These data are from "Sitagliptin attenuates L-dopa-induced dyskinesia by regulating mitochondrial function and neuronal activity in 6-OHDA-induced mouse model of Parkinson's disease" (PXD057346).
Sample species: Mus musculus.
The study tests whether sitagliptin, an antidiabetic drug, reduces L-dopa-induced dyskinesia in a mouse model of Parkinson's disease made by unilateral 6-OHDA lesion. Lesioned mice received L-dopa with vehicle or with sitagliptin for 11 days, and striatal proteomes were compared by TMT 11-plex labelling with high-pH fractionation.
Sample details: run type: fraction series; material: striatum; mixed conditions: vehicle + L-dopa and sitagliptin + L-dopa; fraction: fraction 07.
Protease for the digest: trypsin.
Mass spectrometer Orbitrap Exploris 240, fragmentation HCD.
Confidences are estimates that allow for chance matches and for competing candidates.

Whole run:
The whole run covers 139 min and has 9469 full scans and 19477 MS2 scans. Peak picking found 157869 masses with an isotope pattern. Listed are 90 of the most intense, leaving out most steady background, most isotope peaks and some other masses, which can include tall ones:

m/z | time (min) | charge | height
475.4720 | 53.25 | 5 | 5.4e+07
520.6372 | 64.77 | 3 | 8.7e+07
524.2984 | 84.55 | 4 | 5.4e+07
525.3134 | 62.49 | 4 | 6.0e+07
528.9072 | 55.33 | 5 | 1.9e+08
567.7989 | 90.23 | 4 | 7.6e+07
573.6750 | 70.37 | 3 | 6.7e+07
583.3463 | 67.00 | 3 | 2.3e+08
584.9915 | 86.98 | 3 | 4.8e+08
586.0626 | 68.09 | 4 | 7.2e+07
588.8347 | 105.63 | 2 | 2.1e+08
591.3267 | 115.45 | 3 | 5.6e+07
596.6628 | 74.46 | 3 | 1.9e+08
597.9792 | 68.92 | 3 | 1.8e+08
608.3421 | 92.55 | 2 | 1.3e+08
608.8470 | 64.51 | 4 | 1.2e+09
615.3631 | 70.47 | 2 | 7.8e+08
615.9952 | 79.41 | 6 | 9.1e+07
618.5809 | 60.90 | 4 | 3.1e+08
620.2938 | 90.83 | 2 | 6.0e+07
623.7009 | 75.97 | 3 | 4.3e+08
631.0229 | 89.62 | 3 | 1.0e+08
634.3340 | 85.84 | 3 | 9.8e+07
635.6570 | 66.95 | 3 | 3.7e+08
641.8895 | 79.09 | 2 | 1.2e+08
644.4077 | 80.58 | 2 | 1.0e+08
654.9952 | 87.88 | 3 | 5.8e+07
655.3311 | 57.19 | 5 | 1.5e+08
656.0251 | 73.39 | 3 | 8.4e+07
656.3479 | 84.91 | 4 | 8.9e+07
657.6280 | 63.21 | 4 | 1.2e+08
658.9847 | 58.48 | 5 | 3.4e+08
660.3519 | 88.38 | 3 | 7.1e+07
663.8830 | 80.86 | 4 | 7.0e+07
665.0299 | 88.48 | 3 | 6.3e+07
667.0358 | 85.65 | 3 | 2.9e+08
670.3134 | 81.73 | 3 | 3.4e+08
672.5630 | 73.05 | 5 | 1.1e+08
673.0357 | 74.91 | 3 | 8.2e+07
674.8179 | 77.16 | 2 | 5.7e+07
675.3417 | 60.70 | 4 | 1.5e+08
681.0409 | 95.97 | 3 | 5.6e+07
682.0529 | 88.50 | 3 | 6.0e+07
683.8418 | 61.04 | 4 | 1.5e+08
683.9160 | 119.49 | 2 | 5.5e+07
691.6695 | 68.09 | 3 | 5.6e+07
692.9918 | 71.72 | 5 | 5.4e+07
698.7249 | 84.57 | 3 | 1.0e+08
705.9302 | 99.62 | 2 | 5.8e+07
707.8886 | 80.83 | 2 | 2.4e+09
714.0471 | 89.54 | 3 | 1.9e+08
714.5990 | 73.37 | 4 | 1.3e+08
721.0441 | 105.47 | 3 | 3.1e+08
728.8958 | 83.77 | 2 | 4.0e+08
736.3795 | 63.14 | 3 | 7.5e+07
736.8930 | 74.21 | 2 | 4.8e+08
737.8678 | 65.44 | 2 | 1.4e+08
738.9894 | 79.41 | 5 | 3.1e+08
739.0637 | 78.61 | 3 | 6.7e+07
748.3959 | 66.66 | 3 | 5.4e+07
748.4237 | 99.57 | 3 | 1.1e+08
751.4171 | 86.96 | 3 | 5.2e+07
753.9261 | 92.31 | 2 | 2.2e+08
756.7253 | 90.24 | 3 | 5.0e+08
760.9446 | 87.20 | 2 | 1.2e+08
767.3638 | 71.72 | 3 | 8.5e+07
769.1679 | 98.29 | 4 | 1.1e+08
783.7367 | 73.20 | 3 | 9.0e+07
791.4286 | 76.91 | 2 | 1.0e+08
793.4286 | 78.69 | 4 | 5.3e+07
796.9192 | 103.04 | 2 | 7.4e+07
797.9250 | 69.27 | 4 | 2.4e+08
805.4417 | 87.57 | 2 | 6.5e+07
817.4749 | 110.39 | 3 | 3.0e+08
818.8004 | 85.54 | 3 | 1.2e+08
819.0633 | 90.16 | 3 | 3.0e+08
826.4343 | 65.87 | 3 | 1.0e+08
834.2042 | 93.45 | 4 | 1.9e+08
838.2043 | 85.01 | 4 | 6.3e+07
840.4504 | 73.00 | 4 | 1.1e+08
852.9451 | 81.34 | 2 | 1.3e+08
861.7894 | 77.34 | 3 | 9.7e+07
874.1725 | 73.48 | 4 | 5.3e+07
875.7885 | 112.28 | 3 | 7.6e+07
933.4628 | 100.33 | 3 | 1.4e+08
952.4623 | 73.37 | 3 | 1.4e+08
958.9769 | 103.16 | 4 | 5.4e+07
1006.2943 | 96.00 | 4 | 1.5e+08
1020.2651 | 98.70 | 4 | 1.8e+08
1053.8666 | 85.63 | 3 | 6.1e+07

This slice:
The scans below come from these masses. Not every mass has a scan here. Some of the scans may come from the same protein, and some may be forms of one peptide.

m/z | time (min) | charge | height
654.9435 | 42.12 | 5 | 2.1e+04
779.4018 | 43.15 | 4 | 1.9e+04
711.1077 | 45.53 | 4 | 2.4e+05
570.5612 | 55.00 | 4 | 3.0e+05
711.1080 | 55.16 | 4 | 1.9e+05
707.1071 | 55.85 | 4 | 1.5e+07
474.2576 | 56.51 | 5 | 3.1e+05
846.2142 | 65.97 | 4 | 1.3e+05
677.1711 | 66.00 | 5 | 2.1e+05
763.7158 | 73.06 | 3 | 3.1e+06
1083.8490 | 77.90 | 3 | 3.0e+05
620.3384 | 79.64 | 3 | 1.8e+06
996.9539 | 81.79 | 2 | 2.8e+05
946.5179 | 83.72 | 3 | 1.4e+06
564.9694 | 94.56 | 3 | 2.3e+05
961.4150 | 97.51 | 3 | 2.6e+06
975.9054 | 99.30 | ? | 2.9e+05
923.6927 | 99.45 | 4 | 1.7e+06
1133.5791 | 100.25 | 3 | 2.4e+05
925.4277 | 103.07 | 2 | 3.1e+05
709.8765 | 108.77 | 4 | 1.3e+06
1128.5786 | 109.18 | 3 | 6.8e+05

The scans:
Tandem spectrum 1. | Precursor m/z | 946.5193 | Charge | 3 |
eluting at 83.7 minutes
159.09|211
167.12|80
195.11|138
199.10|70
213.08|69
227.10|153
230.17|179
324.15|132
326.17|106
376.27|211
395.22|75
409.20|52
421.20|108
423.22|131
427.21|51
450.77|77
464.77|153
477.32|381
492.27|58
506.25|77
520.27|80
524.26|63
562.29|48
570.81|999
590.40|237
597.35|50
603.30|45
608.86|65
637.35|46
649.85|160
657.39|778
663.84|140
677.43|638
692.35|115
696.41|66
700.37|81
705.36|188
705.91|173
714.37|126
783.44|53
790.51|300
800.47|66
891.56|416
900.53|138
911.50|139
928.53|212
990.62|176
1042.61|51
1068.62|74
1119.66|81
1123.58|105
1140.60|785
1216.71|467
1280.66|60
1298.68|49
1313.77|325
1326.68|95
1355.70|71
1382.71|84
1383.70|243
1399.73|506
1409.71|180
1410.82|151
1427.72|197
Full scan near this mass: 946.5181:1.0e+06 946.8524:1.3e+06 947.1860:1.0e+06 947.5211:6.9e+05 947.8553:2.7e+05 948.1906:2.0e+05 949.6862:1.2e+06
Leading candidate: [TMT6plex]-VREVSQPDWTPPPEVTLSLTK[TMT6plex] (confidence 99%)
Assigned peaks: 159.09 [Imm-W], 167.12 [internal PP-CO], 195.11 [internal PP], 199.10 [internal TP], 213.08 [internal PD], 227.10 [internal PE], 230.17 [cleaved tag], 324.15 [internal PPE], 326.17 [internal PEV], 376.27 [y1], 421.20 [internal PPPE], 423.22 [internal PPEV], 427.21 [internal PEVT], 464.77 [b6++], 477.32 [y2], 520.27 [internal PPPEV], 524.26 [internal PPEVT], 562.29 [b8-NH3++], 570.81 [b8++], 590.40 [y3], 597.35 [b3-NH3], 608.86 [y9++], 637.35 [internal PPEVTL], 657.39 [y10++], 663.84 [b9++], 677.43 [y4], 696.41 [b4-NH3], 705.36 [b10-H2O++], 705.91 [y11++], 714.37 [b10++], 783.44 [b5-NH3], 790.51 [y5], 800.47 [b5], 891.56 [y6], 900.53 [a6], 911.50 [b6-NH3], 928.53 [b6], 990.62 [y7], 1119.66 [y8], 1123.58 [b8-NH3], 1140.60 [b8], 1216.71 [y9], 1298.68 [a9], 1313.77 [y10], 1326.68 [b9], 1399.73 [a10], 1409.71 [b10-H2O], 1410.82 [y11], 1427.72 [b10]

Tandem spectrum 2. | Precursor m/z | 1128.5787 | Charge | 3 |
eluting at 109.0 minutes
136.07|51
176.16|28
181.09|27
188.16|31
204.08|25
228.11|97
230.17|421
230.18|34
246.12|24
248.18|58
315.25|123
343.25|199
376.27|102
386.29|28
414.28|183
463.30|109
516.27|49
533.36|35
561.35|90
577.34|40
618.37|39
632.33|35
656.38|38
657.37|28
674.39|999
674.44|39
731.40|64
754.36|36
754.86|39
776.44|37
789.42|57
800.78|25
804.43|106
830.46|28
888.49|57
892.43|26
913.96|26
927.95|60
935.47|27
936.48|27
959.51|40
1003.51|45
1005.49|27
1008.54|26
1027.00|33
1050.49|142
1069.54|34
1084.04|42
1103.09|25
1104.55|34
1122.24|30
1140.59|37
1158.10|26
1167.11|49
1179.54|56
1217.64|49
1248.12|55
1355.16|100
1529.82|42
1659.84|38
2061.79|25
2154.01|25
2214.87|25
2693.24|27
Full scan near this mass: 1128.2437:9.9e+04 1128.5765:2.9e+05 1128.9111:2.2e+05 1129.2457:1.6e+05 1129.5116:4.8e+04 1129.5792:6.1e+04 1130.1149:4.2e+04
Leading candidate: [TMT6plex]-IAFGGEMDEATRYLAPTILTDVDPNSK[TMT6plex] via the M+1 peak (confidence 99%)
Assigned peaks: 136.07 [Imm-Y], 230.17 [cleaved tag], 315.25 [a1], 343.25 [b1], 376.27 [y1], 386.29 [a2], 414.28 [b2], 463.30 [y2], 533.36 [a3], 561.35 [b3], 577.34 [y3], 618.37 [b4], 656.38 [y4-H2O], 657.37 [y4-NH3], 674.39 [y4], 754.36 [b12++], 754.86 [b12++ 13C], 776.44 [a6], 789.42 [y5], 804.43 [b6], 888.49 [y6], 892.43 [b14++], 927.95 [b15++], 935.47 [b7], 936.48 [b7 13C], 1003.51 [y7], 1027.00 [b17++], 1050.49 [b8], 1104.55 [y8], 1122.24 [precursor-H2O+++], 1158.10 [y19-H2O++], 1167.11 [y19++], 1179.54 [b9], 1217.64 [y9], 1248.12 [b21++], 1355.16 [b23++]

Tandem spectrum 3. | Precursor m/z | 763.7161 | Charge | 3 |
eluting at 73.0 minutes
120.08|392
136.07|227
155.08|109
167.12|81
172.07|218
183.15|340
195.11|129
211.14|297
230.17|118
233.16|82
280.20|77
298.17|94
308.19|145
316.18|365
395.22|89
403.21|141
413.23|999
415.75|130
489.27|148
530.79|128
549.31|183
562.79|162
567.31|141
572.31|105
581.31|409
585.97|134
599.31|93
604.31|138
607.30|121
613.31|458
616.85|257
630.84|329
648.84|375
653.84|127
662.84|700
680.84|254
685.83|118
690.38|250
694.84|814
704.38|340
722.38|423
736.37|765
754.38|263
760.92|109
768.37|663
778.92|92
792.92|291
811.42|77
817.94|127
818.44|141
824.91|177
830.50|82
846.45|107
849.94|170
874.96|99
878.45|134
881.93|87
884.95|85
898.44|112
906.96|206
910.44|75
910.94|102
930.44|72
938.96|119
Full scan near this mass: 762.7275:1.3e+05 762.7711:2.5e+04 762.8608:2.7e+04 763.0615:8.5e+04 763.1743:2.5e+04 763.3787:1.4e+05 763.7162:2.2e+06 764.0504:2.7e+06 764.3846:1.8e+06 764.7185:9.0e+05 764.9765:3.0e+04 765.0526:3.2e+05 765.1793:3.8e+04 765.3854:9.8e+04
Leading candidate: [TMT6plex]-GK[TMT6plex]GEM[Oxidation]M[Oxidation]TYFLNGGPPLS (confidence 99%)
Assigned peaks: 120.08 [Imm-F], 136.07 [Imm-Y], 230.17 [cleaved tag], 298.17 [y3-H2O], 308.19 [internal PPL], 316.18 [y3], 395.22 [y4-H2O], 413.23 [y4], 415.75 [b4++], 489.27 [b5++], 562.79 [b6++], 604.31 [b7-H2O++], 613.31 [b7++], 685.83 [b8-H2O++], 694.84 [b8++], 768.37 [b9++], 824.91 [b10++], 830.50 [b4], 881.93 [b11++], 910.44 [b12++], 910.94 [b12++ 13C], 930.44 [b13-NH3++], 938.96 [b13++]

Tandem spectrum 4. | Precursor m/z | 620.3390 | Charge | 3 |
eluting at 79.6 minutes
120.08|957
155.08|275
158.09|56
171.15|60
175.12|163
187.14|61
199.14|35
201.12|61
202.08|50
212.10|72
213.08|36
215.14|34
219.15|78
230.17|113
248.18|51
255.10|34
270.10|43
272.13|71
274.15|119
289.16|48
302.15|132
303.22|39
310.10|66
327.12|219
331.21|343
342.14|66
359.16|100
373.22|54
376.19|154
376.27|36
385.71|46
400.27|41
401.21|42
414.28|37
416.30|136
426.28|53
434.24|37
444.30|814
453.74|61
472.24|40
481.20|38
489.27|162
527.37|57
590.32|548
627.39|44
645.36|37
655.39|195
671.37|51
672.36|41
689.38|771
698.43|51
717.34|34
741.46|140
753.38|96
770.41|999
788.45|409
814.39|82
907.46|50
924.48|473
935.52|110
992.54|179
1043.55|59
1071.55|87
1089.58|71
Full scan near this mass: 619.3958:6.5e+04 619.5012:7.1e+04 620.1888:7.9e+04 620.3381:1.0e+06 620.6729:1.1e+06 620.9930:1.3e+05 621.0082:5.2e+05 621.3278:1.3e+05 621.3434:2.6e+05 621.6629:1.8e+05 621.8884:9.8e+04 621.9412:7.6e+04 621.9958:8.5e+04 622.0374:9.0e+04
Leading candidate: [TMT6plex]-TIPNDPGFVVTLSNR (confidence 99%)
Assigned peaks: 120.08 [Imm-F], 155.08 [internal PG], 158.09 [y1-NH3], 171.15 [internal VV-CO], 175.12 [y1], 187.14 [internal TL-CO], 199.14 [internal VV], 201.12 [internal VT], 202.08 [internal SN], 212.10 [internal PN], 213.08 [internal DP], 215.14 [internal TL], 230.17 [cleaved tag], 270.10 [internal DPG], 272.13 [y2-NH3], 289.16 [y2], 302.15 [internal PGF], 303.22 [a1], 327.12 [internal PND], 331.21 [b1], 359.16 [y3-NH3], 376.19 [y3], 401.21 [internal PGFV], 416.30 [a2], 426.28 [b2-H2O], 444.30 [b2], 472.24 [y4-NH3], 481.20 [internal PNDPG], 489.27 [y4], 590.32 [y5], 627.39 [a4], 655.39 [b4], 671.37 [y6-H2O], 672.36 [y6-NH3], 689.38 [y6], 753.38 [b5-NH3], 770.41 [b5], 788.45 [y7], 907.46 [b7-NH3], 924.48 [b7], 935.52 [y8], 992.54 [y9], 1043.55 [a8], 1071.55 [b8], 1089.58 [y10]

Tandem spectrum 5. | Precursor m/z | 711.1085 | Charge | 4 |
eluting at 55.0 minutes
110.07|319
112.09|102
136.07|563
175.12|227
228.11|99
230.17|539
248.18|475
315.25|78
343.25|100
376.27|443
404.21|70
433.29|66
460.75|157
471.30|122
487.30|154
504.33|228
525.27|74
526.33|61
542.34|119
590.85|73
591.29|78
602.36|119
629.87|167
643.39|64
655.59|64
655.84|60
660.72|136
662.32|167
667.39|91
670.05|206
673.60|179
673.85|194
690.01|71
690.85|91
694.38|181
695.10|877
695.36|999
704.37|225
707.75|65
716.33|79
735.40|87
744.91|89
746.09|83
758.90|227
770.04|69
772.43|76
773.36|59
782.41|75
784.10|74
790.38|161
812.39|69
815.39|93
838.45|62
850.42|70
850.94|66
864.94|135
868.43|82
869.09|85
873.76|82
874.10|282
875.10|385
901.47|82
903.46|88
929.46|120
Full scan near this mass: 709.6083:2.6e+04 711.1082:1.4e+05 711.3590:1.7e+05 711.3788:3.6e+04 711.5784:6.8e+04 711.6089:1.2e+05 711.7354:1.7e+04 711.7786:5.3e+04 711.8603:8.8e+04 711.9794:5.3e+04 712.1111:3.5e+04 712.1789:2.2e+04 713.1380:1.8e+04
Leading candidate: [TMT6plex]-LQATEEK[TMT6plex]EEM[Oxidation]EELQAYNRR (confidence 99%)
Assigned peaks: 112.09 [Imm-R-NH3], 136.07 [Imm-Y], 175.12 [y1], 230.17 [cleaved tag], 315.25 [a1], 343.25 [b1], 404.21 [y6++], 460.75 [y7++], 471.30 [b2], 525.27 [y8++], 542.34 [b3], 591.29 [y4-NH3], 629.87 [b7++], 643.39 [b4], 662.32 [y5-NH3], 694.38 [b8++], 695.10 [precursor-CH4SO++++], 695.36 [precursor-CH4SO++++ 13C], 758.90 [b9++], 772.43 [b5], 790.38 [y6-NH3], 901.47 [b6], 903.46 [y7-NH3]

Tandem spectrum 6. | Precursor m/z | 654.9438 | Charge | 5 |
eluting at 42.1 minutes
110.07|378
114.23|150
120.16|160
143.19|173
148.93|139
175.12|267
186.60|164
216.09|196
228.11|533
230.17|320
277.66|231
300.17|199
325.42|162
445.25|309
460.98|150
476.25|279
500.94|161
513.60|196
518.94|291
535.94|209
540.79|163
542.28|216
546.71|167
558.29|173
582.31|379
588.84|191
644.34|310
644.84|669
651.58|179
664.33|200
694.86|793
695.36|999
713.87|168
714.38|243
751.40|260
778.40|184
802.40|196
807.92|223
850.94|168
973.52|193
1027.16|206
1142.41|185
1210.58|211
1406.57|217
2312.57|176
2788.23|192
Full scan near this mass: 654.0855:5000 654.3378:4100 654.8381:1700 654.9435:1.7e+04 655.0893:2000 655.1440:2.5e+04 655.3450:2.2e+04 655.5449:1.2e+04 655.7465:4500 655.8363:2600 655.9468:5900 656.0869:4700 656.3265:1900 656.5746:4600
Leading candidate: [TMT6plex]-SQHQTK[TMT6plex]EEQSQITSQVTGQIGWRR (confidence 90%)
Assigned peaks: 110.07 [Imm-H], 175.12 [y1], 230.17 [cleaved tag], 445.25 [b2], 476.25 [b8+++], 518.94 [b9+++], 582.31 [b3], 644.34 [y11++], 694.86 [y12++], 695.36 [y12++ 13C], 713.87 [b8++], 714.38 [b8++ 13C], 751.40 [y13++], 973.52 [y8]

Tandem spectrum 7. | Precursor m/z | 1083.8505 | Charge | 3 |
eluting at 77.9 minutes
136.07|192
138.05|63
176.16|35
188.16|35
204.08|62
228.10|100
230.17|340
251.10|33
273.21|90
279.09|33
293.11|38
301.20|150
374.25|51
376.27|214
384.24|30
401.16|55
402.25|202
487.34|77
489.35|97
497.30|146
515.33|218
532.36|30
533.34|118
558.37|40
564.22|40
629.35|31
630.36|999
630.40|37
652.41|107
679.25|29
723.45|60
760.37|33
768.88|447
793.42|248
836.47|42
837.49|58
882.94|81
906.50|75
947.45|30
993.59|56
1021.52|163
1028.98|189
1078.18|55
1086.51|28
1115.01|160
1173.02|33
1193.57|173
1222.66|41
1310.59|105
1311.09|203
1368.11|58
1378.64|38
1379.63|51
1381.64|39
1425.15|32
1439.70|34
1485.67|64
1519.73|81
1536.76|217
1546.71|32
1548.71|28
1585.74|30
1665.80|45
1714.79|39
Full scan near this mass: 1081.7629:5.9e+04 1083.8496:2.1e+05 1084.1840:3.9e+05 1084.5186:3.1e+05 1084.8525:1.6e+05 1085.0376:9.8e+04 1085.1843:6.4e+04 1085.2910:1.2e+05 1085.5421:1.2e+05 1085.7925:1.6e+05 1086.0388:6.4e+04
Leading candidate: [TMT6plex]-ATLN[Deamidated]YLN[Deamidated]GDYEVEPGC[Carbamidomethyl]GGDRNAYLK[TMT6plex] (confidence 99%)
Assigned peaks: 136.07 [Imm-Y], 230.17 [cleaved tag], 251.10 [internal N[Deamidated]Y-CO], 273.21 [a1], 279.09 [internal N[Deamidated]Y], 293.11 [internal YE], 301.20 [b1], 374.25 [a2], 376.27 [y1], 384.24 [b2-H2O], 401.16 [internal LN[Deamidated]GD], 402.25 [b2], 487.34 [a3], 489.35 [y2], 497.30 [y6++], 515.33 [b3], 630.36 [b4], 652.41 [y3], 723.45 [y4], 760.37 [y12-NH3++], 768.88 [y12++], 793.42 [b5], 837.49 [y5], 882.94 [y14++], 906.50 [b6], 947.45 [y15++], 993.59 [y6], 1021.52 [b7], 1028.98 [y16++], 1078.18 [precursor-NH3+++], 1086.51 [y17++], 1115.01 [y18++], 1193.57 [b9], 1222.66 [y9], 1310.59 [y21++], 1311.09 [y21++ 13C], 1368.11 [y22++], 1439.70 [y11], 1485.67 [b11], 1519.73 [y12-NH3], 1536.76 [y12], 1665.80 [y13]

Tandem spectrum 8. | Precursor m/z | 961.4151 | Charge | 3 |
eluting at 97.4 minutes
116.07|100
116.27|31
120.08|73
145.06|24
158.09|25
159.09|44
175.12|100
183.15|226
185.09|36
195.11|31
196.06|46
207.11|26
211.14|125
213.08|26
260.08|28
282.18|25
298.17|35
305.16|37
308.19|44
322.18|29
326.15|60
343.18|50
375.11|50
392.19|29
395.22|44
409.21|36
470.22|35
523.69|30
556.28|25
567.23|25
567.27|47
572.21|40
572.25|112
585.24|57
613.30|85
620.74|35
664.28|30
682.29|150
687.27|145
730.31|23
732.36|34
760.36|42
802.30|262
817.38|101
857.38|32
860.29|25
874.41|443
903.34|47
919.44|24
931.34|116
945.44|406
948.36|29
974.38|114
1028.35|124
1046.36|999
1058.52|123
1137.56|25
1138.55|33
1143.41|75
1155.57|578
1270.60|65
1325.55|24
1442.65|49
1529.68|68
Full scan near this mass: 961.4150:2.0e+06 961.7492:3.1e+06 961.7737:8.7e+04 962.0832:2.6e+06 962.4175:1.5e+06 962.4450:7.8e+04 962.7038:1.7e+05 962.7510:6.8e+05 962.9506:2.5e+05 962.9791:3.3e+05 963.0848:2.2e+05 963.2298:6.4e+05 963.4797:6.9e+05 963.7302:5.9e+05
Leading candidate: WRGGDDDEDPPLSGDDPLAGGFGFSFR (confidence 99%)
Assigned peaks: 120.08 [Imm-F], 145.06 [internal SG], 158.09 [y1-NH3], 159.09 [Imm-W], 175.12 [y1], 183.15 [internal PL-CO], 185.09 [internal DP-CO], 195.11 [internal PP], 211.14 [internal PL], 213.08 [internal DP], 260.08 [internal SGD], 282.18 [internal PLA], 298.17 [internal PLS], 305.16 [y2-NH3], 308.19 [internal PPL], 322.18 [y2], 326.15 [b2-NH3], 343.18 [b2], 375.11 [internal SGDD], 392.19 [y3-NH3], 395.22 [internal PPLS], 409.21 [y3], 470.22 [internal PLSGD], 523.69 [b9++], 556.28 [y4], 567.27 [internal PPLSGD], 572.21 [b10++], 572.25 [b5], 585.24 [internal PLSGDD], 613.30 [y5], 620.74 [b11++], 687.27 [b6], 760.36 [y6], 802.30 [b7], 817.38 [y7], 857.38 [y8-NH3], 874.41 [y8], 903.34 [a8], 931.34 [b8], 945.44 [y9], 1028.35 [b9-H2O], 1046.36 [b9], 1058.52 [y10], 1137.56 [y11-H2O], 1138.55 [y11-NH3], 1143.41 [b10], 1155.57 [y11], 1270.60 [y12], 1442.65 [y14], 1529.68 [y15]

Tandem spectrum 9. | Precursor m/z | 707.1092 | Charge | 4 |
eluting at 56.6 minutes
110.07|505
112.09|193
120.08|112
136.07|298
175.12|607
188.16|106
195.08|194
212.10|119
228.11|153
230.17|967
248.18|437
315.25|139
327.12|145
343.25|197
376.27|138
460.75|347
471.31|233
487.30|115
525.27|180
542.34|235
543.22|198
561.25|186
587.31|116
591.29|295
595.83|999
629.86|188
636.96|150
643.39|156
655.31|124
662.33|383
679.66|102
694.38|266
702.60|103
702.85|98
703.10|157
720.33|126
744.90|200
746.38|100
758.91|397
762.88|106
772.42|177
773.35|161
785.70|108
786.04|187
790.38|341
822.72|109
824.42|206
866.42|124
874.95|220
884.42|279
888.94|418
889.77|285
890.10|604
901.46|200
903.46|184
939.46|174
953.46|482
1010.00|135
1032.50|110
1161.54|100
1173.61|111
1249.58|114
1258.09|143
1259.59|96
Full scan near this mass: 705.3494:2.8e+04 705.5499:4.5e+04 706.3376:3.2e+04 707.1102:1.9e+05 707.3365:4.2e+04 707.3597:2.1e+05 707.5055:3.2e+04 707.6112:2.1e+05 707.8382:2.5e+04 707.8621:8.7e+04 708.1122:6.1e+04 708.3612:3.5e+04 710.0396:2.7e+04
Compared with scan 5, this peptide measures about 16.00 Da lighter. Shared peaks include scan 5's b5, b6, b7++, b8++, b9++, y1, y7++ and y8++.
Leading candidate: [TMT6plex]-LQATEEK[TMT6plex]EEMEELQAYNRR (confidence 99%)
Assigned peaks: 112.09 [Imm-R-NH3], 136.07 [Imm-Y], 175.12 [y1], 230.17 [cleaved tag], 315.25 [a1], 343.25 [b1], 460.75 [y7++], 471.31 [b2], 487.30 [internal EK[TMT6plex]], 525.27 [y8++], 542.34 [b3], 591.29 [y4-NH3], 629.86 [b7++], 643.39 [b4], 655.31 [y10++], 662.33 [y5-NH3], 694.38 [b8++], 702.60 [precursor-H2O++++], 702.85 [precursor-NH3++++], 703.10 [precursor-NH3++++ 13C], 758.91 [b9++], 772.42 [b5], 785.70 [y17+++], 786.04 [y17+++ 13C], 790.38 [y6-NH3], 824.42 [b10++], 888.94 [b11++], 901.46 [b6], 903.46 [y7-NH3], 953.46 [b12++], 1010.00 [b13++], 1032.50 [y8-NH3], 1161.54 [y9-NH3]

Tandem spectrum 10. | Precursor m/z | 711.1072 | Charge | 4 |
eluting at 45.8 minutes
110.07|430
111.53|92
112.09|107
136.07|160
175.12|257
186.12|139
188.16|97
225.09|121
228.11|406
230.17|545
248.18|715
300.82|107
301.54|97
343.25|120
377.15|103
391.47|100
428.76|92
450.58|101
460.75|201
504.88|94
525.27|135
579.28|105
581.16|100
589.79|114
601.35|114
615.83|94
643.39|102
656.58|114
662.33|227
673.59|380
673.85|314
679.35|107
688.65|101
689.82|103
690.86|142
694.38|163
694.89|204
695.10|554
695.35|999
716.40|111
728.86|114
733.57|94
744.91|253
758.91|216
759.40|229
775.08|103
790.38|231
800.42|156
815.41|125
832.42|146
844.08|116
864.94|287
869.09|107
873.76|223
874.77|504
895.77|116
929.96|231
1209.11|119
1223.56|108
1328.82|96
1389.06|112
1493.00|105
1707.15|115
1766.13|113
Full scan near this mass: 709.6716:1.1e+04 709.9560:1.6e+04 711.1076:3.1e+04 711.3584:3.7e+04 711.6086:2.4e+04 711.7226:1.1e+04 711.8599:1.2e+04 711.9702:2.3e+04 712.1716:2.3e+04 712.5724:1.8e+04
The same precursor as scan 5, but 9 min earlier. Recurring here: scan 5's b1, b4, b8++, b9++, y1, y7++ and y8++.
Leading candidate: [TMT6plex]-LQATEEK[TMT6plex]EEM[Oxidation]EELQAYNRR (confidence 90%)
Assigned peaks: 112.09 [Imm-R-NH3], 136.07 [Imm-Y], 175.12 [y1], 230.17 [cleaved tag], 343.25 [b1], 460.75 [y7++], 525.27 [y8++], 589.79 [y9++], 643.39 [b4], 662.33 [y5-NH3], 679.35 [y5], 694.38 [b8++], 694.89 [b8++ 13C], 695.10 [precursor-CH4SO++++], 695.35 [precursor-CH4SO++++ 13C], 758.91 [b9++], 759.40 [b9++ 13C], 790.38 [y6-NH3], 832.42 [b10++]

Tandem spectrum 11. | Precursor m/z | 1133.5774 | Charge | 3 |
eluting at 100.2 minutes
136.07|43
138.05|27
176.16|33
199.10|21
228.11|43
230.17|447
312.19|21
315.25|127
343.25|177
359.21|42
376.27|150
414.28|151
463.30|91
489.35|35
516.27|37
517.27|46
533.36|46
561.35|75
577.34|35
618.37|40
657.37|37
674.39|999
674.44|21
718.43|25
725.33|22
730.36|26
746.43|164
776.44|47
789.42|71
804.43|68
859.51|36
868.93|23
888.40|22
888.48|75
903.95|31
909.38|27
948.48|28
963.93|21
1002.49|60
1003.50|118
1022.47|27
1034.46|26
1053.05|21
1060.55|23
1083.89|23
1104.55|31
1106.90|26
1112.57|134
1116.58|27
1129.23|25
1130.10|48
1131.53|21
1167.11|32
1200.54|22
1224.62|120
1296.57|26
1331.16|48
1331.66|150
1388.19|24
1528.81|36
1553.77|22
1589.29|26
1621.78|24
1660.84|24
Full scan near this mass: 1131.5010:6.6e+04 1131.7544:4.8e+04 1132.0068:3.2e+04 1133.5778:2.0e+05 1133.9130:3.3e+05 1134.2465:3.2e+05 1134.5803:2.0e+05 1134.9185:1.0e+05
Leading candidate: [TMT6plex]-IAFGGEM[Oxidation]DEATRYLAPTILTDVDPNSK[TMT6plex] (confidence 99%)
Assigned peaks: 136.07 [Imm-Y], 199.10 [internal PT], 230.17 [cleaved tag], 312.19 [internal PTI], 315.25 [a1], 343.25 [b1], 376.27 [y1], 414.28 [b2], 463.30 [y2], 533.36 [a3], 561.35 [b3], 577.34 [y3], 618.37 [b4], 657.37 [y4-NH3], 674.39 [y4], 776.44 [a6], 789.42 [y5], 804.43 [b6], 888.48 [y6], 1002.49 [b8-CH4SO], 1003.50 [y7], 1104.55 [y8], 1131.53 [b9-CH4SO], 1167.11 [y19++], 1224.62 [y20++], 1528.81 [y12]
Likely also present: [TMT6plex]-EFC[Carbamidomethyl]ENLSADC[Carbamidomethyl]RENVIMTQILPC[Carbamidomethyl]IK[TMT6plex] (3+), giving 489.35 [y2], 746.43 [y4], 859.51 [y5], 909.38 [b5], 1022.47 [b6]

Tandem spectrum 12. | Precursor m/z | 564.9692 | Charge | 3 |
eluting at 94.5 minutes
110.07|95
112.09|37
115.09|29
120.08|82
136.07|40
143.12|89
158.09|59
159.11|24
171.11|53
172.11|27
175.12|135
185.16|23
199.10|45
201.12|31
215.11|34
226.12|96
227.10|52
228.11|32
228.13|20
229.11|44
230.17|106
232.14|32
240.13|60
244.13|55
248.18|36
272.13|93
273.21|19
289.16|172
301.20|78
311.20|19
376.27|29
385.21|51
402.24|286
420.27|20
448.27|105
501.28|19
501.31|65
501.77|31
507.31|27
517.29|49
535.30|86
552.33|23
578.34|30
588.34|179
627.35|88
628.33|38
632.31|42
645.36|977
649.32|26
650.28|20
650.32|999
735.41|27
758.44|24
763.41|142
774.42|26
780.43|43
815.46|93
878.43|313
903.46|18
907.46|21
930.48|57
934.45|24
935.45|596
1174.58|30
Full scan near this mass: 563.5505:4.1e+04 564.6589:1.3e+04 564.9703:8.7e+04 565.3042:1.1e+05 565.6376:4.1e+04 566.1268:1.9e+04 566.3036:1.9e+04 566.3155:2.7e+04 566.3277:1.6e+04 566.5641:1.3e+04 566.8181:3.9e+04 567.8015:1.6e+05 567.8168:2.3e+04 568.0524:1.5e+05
Leading candidate: [TMT6plex]-AFSDLDGIGSVLGGR (confidence 99%)
Assigned peaks: 112.09 [Imm-R-NH3], 120.08 [Imm-F], 143.12 [internal GI-CO], 158.09 [y1-NH3], 171.11 [internal GI], 175.12 [y1], 201.12 [internal DL-CO], 215.11 [y2-NH3], 226.12 [internal GSV-H2O], 228.13 [internal GIG], 229.11 [internal DL], 230.17 [cleaved tag], 232.14 [y2], 244.13 [internal GSV], 272.13 [y3-NH3], 273.21 [a1], 289.16 [y3], 301.20 [b1], 385.21 [y4-NH3], 402.24 [y4], 420.27 [a2], 448.27 [b2], 501.31 [y5], 507.31 [a3], 517.29 [b3-H2O], 535.30 [b3], 588.34 [y6], 627.35 [y7-H2O], 628.33 [y7-NH3], 632.31 [b4-H2O], 645.36 [y7], 650.32 [b4], 735.41 [a5], 758.44 [y8], 763.41 [b5], 815.46 [y9], 878.43 [b6], 907.46 [a7], 930.48 [y10], 935.45 [b7], 1174.58 [b10-H2O]

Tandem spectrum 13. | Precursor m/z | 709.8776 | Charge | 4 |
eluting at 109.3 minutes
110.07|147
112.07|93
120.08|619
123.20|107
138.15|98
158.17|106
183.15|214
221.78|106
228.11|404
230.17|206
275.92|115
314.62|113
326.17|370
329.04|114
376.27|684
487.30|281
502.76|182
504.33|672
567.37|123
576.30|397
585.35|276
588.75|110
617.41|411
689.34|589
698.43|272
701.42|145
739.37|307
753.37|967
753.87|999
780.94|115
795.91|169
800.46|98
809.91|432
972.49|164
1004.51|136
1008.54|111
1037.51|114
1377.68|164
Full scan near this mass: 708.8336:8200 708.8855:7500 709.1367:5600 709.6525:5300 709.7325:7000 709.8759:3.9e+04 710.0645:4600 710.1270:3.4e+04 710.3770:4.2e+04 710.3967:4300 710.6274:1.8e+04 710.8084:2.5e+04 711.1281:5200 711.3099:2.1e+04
Leading candidate: [TMT6plex]-INDRFEFPEQLPLDEFLQK[TMT6plex] (confidence 99%)
Assigned peaks: 120.08 [Imm-F], 230.17 [cleaved tag], 326.17 [internal PLD], 376.27 [y1], 487.30 [y2-NH3], 502.76 [b6++], 504.33 [y2], 576.30 [b7++], 617.41 [y3], 689.34 [b9++], 753.37 [b10++], 753.87 [b10++ 13C], 809.91 [b11++], 972.49 [b14++], 1004.51 [b6], 1008.54 [y6], 1377.68 [b9]

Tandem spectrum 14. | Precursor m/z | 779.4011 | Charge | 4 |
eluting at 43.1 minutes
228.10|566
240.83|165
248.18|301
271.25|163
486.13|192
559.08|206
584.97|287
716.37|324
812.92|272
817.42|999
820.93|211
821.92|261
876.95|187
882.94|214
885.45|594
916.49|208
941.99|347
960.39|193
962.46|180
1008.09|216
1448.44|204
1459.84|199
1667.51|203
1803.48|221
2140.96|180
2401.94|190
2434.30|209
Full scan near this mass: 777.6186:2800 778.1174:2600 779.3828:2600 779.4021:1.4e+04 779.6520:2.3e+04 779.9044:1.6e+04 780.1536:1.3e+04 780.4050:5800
Leading candidate: [TMT6plex]-SQHQTK[TMT6plex]EEQSQITSQVTGQIGWR (confidence 60%); else other (confidence 40%)
Assigned peaks: 716.37 [y6], 812.92 [b10-NH3++], 817.42 [y7], 885.45 [b11++], 916.49 [y8], 941.99 [b12++]

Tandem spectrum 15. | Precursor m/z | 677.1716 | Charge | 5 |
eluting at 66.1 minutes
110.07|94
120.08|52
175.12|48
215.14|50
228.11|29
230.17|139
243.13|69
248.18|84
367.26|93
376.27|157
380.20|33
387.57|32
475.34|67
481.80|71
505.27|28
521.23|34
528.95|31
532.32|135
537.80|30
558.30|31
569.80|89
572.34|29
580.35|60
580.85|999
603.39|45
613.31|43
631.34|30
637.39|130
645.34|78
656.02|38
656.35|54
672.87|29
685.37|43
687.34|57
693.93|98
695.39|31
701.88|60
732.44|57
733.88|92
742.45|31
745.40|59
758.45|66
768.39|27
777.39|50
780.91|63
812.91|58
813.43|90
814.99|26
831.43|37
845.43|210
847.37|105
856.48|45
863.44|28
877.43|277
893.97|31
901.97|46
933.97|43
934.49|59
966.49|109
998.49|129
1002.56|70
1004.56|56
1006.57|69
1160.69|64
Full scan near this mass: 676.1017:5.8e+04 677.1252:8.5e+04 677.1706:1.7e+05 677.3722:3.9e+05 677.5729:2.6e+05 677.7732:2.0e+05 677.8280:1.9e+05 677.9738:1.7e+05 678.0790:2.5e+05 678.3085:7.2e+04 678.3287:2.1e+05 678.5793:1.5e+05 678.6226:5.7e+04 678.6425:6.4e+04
Leading candidate: [TMT6plex]-M[Oxidation]AGM[Oxidation]K[TMT6plex]ESQISAEIELLPTNDK[TMT6plex]K[TMT6plex] (confidence 99%)
Assigned peaks: 215.14 [internal EI-CO], 230.17 [cleaved tag], 243.13 [internal EI], 367.26 [y2++], 376.27 [y1], 387.57 [y6+++], 481.80 [y4++], 505.27 [b5++], 532.32 [y5++], 569.80 [b6++], 580.85 [y6++], 613.31 [b7++], 637.39 [y7++], 693.93 [y8++], 733.88 [b9++], 758.45 [y9++], 768.39 [b10-H2O++], 777.39 [b10++], 812.91 [b11++], 814.99 [y10++], 877.43 [b12++], 933.97 [b13++], 998.49 [b14++], 1006.57 [y14-NH3++], 1160.69 [y6]

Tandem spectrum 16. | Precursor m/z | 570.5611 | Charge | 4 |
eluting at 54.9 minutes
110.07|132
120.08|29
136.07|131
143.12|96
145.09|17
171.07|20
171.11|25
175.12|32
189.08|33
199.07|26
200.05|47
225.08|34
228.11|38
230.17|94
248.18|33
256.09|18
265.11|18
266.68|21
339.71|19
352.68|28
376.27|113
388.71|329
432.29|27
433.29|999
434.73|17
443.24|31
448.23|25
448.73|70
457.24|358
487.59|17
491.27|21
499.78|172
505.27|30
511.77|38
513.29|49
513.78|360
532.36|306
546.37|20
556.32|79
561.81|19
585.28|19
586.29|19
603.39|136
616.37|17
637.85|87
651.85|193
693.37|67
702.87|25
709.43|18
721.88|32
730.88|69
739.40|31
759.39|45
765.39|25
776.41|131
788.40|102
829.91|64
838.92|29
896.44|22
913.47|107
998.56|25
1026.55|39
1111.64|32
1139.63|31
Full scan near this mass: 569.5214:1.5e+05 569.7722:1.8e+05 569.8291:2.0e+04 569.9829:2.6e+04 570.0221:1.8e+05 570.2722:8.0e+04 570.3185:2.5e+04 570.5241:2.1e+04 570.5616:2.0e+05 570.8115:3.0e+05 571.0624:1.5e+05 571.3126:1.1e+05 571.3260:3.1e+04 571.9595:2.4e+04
Leading candidate: [TMT6plex]-QRFDHILYTGN[Deamidated]TAVGK[TMT6plex] (confidence 90%)
Assigned peaks: 110.07 [Imm-H], 120.08 [Imm-F], 136.07 [Imm-Y], 143.12 [internal AV-CO], 171.11 [internal AV], 230.17 [cleaved tag], 265.11 [internal YT], 266.68 [y3++], 376.27 [y1], 388.71 [b4++], 433.29 [y2], 448.23 [b5-H2O++], 448.73 [b5-NH3++], 457.24 [b5++], 487.59 [b10+++], 505.27 [b6-NH3++], 513.78 [b6++], 532.36 [y3], 561.81 [b7-NH3++], 603.39 [y4], 651.85 [b8++], 693.37 [b9-H2O++], 721.88 [b10-H2O++], 730.88 [b10++], 759.39 [b4-NH3], 776.41 [b4], 788.40 [b11++], 829.91 [b12-H2O++], 838.92 [b12++], 896.44 [b5-NH3], 913.47 [b5], 998.56 [a6], 1026.55 [b6], 1111.64 [a7], 1139.63 [b7]

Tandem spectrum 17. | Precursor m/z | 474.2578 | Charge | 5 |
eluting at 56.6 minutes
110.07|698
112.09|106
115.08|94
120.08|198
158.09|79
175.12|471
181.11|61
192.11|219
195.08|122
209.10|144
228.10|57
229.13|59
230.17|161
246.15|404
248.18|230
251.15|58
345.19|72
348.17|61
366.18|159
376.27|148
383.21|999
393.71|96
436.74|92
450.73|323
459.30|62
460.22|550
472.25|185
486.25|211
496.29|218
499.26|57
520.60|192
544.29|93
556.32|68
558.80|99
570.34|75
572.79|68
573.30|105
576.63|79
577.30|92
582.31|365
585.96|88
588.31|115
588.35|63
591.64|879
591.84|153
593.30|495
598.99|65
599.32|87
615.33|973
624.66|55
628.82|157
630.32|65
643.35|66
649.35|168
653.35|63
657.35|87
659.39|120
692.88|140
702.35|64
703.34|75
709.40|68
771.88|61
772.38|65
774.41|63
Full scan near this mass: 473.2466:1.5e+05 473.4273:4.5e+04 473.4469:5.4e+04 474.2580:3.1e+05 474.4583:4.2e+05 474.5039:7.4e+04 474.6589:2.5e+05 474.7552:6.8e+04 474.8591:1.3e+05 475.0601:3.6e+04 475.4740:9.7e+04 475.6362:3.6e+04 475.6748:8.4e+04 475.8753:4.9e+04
Leading candidate: [TMT6plex]-DDIGRNAVDAFRVNVIHAR (confidence 99%)
Assigned peaks: 110.07 [Imm-H], 112.09 [Imm-R-NH3], 120.08 [Imm-F], 158.09 [y1-NH3], 175.12 [y1], 181.11 [internal HA-CO], 192.11 [y3++], 209.10 [internal HA], 229.13 [y2-NH3], 230.17 [cleaved tag], 246.15 [y2], 251.15 [internal IH], 345.19 [b1], 366.18 [y3-NH3], 383.21 [y3], 393.71 [b5++], 450.73 [b6++], 460.22 [b2], 486.25 [b7++], 496.29 [y4], 520.60 [b12+++], 556.32 [y9++], 573.30 [b3], 591.64 [b14+++], 591.84 [y10++], 593.30 [b9++], 598.99 [y16+++], 599.32 [y16+++ 13C], 624.66 [b15+++], 628.82 [b10++], 630.32 [b4], 649.35 [y11++], 702.35 [b11++], 709.40 [y6], 771.88 [b12-NH3++], 772.38 [b12-NH3++ 13C]

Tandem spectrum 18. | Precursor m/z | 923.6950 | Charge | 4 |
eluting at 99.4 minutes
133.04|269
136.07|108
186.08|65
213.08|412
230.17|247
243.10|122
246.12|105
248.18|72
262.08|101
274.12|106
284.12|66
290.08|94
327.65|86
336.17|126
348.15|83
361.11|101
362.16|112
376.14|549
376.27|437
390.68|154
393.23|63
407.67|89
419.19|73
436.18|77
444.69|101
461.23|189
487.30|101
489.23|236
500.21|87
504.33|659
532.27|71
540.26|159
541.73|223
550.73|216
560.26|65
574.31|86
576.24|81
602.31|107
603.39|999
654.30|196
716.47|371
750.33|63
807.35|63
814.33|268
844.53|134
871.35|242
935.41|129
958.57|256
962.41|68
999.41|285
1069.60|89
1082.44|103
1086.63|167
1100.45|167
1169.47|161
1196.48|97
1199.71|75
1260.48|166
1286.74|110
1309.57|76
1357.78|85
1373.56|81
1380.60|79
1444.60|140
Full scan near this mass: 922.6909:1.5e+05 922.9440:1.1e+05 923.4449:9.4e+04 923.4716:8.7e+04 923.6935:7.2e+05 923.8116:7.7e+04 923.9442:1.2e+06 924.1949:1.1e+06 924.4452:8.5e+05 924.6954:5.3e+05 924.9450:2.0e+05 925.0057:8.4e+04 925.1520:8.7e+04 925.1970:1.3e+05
Leading candidate: [TMT6plex]-YM[Oxidation]NC[Carbamidomethyl]GQTC[Carbamidomethyl]IAPDYILC[Carbamidomethyl]EASLQNQIVQK[TMT6plex] (confidence 99%)
Assigned peaks: 133.04 [Imm-C(cam)], 136.07 [Imm-Y], 186.08 [internal GQ], 213.08 [internal PD], 230.17 [cleaved tag], 243.10 [internal QN], 246.12 [internal C[Carbamidomethyl]I-CO], 262.08 [internal M[Oxidation]N], 274.12 [internal C[Carbamidomethyl]I], 284.12 [internal APD], 290.08 [internal C[Carbamidomethyl]E], 361.11 [internal C[Carbamidomethyl]EA], 376.14 [internal PDY], 376.27 [y1], 393.23 [b1], 487.30 [y2-NH3], 489.23 [internal PDYI], 504.33 [y2], 540.26 [b2], 602.31 [internal PDYIL], 603.39 [y3], 654.30 [b3], 716.47 [y4], 750.33 [b4-CH4SO], 807.35 [b5-CH4SO], 814.33 [b4], 844.53 [y5], 871.35 [b5], 935.41 [b6-CH4SO], 958.57 [y6], 999.41 [b6], 1069.60 [y7-NH3], 1082.44 [b7-H2O], 1086.63 [y7], 1100.45 [b7], 1196.48 [b8-CH4SO], 1199.71 [y8], 1260.48 [b8], 1286.74 [y9], 1309.57 [b9-CH4SO], 1357.78 [y10], 1373.56 [b9], 1380.60 [b10-CH4SO], 1444.60 [b10]

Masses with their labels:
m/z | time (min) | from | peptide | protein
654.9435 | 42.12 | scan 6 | [TMT6plex]-SQHQTK[TMT6plex]EEQSQITSQVTGQIGWRR | Ap2m1
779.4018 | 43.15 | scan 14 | [TMT6plex]-SQHQTK[TMT6plex]EEQSQITSQVTGQIGWR (uncertain) | Ap2m1, if the peptide is right
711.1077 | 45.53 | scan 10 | [TMT6plex]-LQATEEK[TMT6plex]EEM[Oxidation]EELQAYNRR | Adcy5
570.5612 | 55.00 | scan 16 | [TMT6plex]-QRFDHILYTGN[Deamidated]TAVGK[TMT6plex] | Aldh3a2
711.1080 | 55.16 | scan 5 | [TMT6plex]-LQATEEK[TMT6plex]EEM[Oxidation]EELQAYNRR | Adcy5
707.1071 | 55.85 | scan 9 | [TMT6plex]-LQATEEK[TMT6plex]EEMEELQAYNRR | Adcy5
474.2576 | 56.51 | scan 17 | [TMT6plex]-DDIGRNAVDAFRVNVIHAR | Ap2m1
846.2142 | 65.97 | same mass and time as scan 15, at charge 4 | [TMT6plex]-M[Oxidation]AGM[Oxidation]K[TMT6plex]ESQISAEIELLPTNDK[TMT6plex]K[TMT6plex] | Ap2m1
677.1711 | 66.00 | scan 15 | [TMT6plex]-M[Oxidation]AGM[Oxidation]K[TMT6plex]ESQISAEIELLPTNDK[TMT6plex]K[TMT6plex] | Ap2m1
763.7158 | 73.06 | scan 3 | [TMT6plex]-GK[TMT6plex]GEM[Oxidation]M[Oxidation]TYFLNGGPPLS | Adcy5
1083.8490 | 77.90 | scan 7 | [TMT6plex]-ATLN[Deamidated]YLN[Deamidated]GDYEVEPGC[Carbamidomethyl]GGDRNAYLK[TMT6plex] | Adcy5
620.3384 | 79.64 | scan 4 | [TMT6plex]-TIPNDPGFVVTLSNR | Usp7
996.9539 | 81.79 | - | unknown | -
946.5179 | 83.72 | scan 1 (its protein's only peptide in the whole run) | [TMT6plex]-VREVSQPDWTPPPEVTLSLTK[TMT6plex] | Pdia4 (rests on one peptide)
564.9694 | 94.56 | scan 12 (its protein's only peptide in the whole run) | [TMT6plex]-AFSDLDGIGSVLGGR | Prom1 (rests on one peptide)
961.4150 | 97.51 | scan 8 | WRGGDDDEDPPLSGDDPLAGGFGFSFR | Adcy5
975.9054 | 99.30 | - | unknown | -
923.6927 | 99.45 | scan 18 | [TMT6plex]-YM[Oxidation]NC[Carbamidomethyl]GQTC[Carbamidomethyl]IAPDYILC[Carbamidomethyl]EASLQNQIVQK[TMT6plex] | Aldh3a2
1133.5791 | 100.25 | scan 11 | [TMT6plex]-IAFGGEM[Oxidation]DEATRYLAPTILTDVDPNSK[TMT6plex] | Aldh3a2
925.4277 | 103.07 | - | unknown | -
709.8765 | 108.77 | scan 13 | [TMT6plex]-INDRFEFPEQLPLDEFLQK[TMT6plex] | Usp7
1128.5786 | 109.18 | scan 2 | [TMT6plex]-IAFGGEMDEATRYLAPTILTDVDPNSK[TMT6plex] via the M+1 peak | Aldh3a2

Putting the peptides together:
- Scans 2, 11, 16 and 18: 3 peptides of Aldehyde dehydrogenase family 3 member A2 (Aldh3a2, P47740). These scans cover residues 176-191, 234-260 and 300-326 of its 484 residues.
- Scans 3, 5, 7, 8, 9 and 10: 4 peptides of Adenylate cyclase type 5 (Adcy5, P84309). These scans cover residues 73-99, 610-634, 1021-1039 and 1246-1262 of its 1262 residues.
- Scans 4 and 13: 2 peptides of Ubiquitin carboxyl-terminal hydrolase 7 (Usp7, Q6A4J8). These scans cover residues 422-440 and 803-817 of its 1103 residues.
- Scans 6, 15 and 17: 3 peptides of AP-2 complex subunit mu (Ap2m1, P84091). These scans cover residues 22-40, 140-163 and 358-379 of its 435 residues. Scan 14 may belong here too.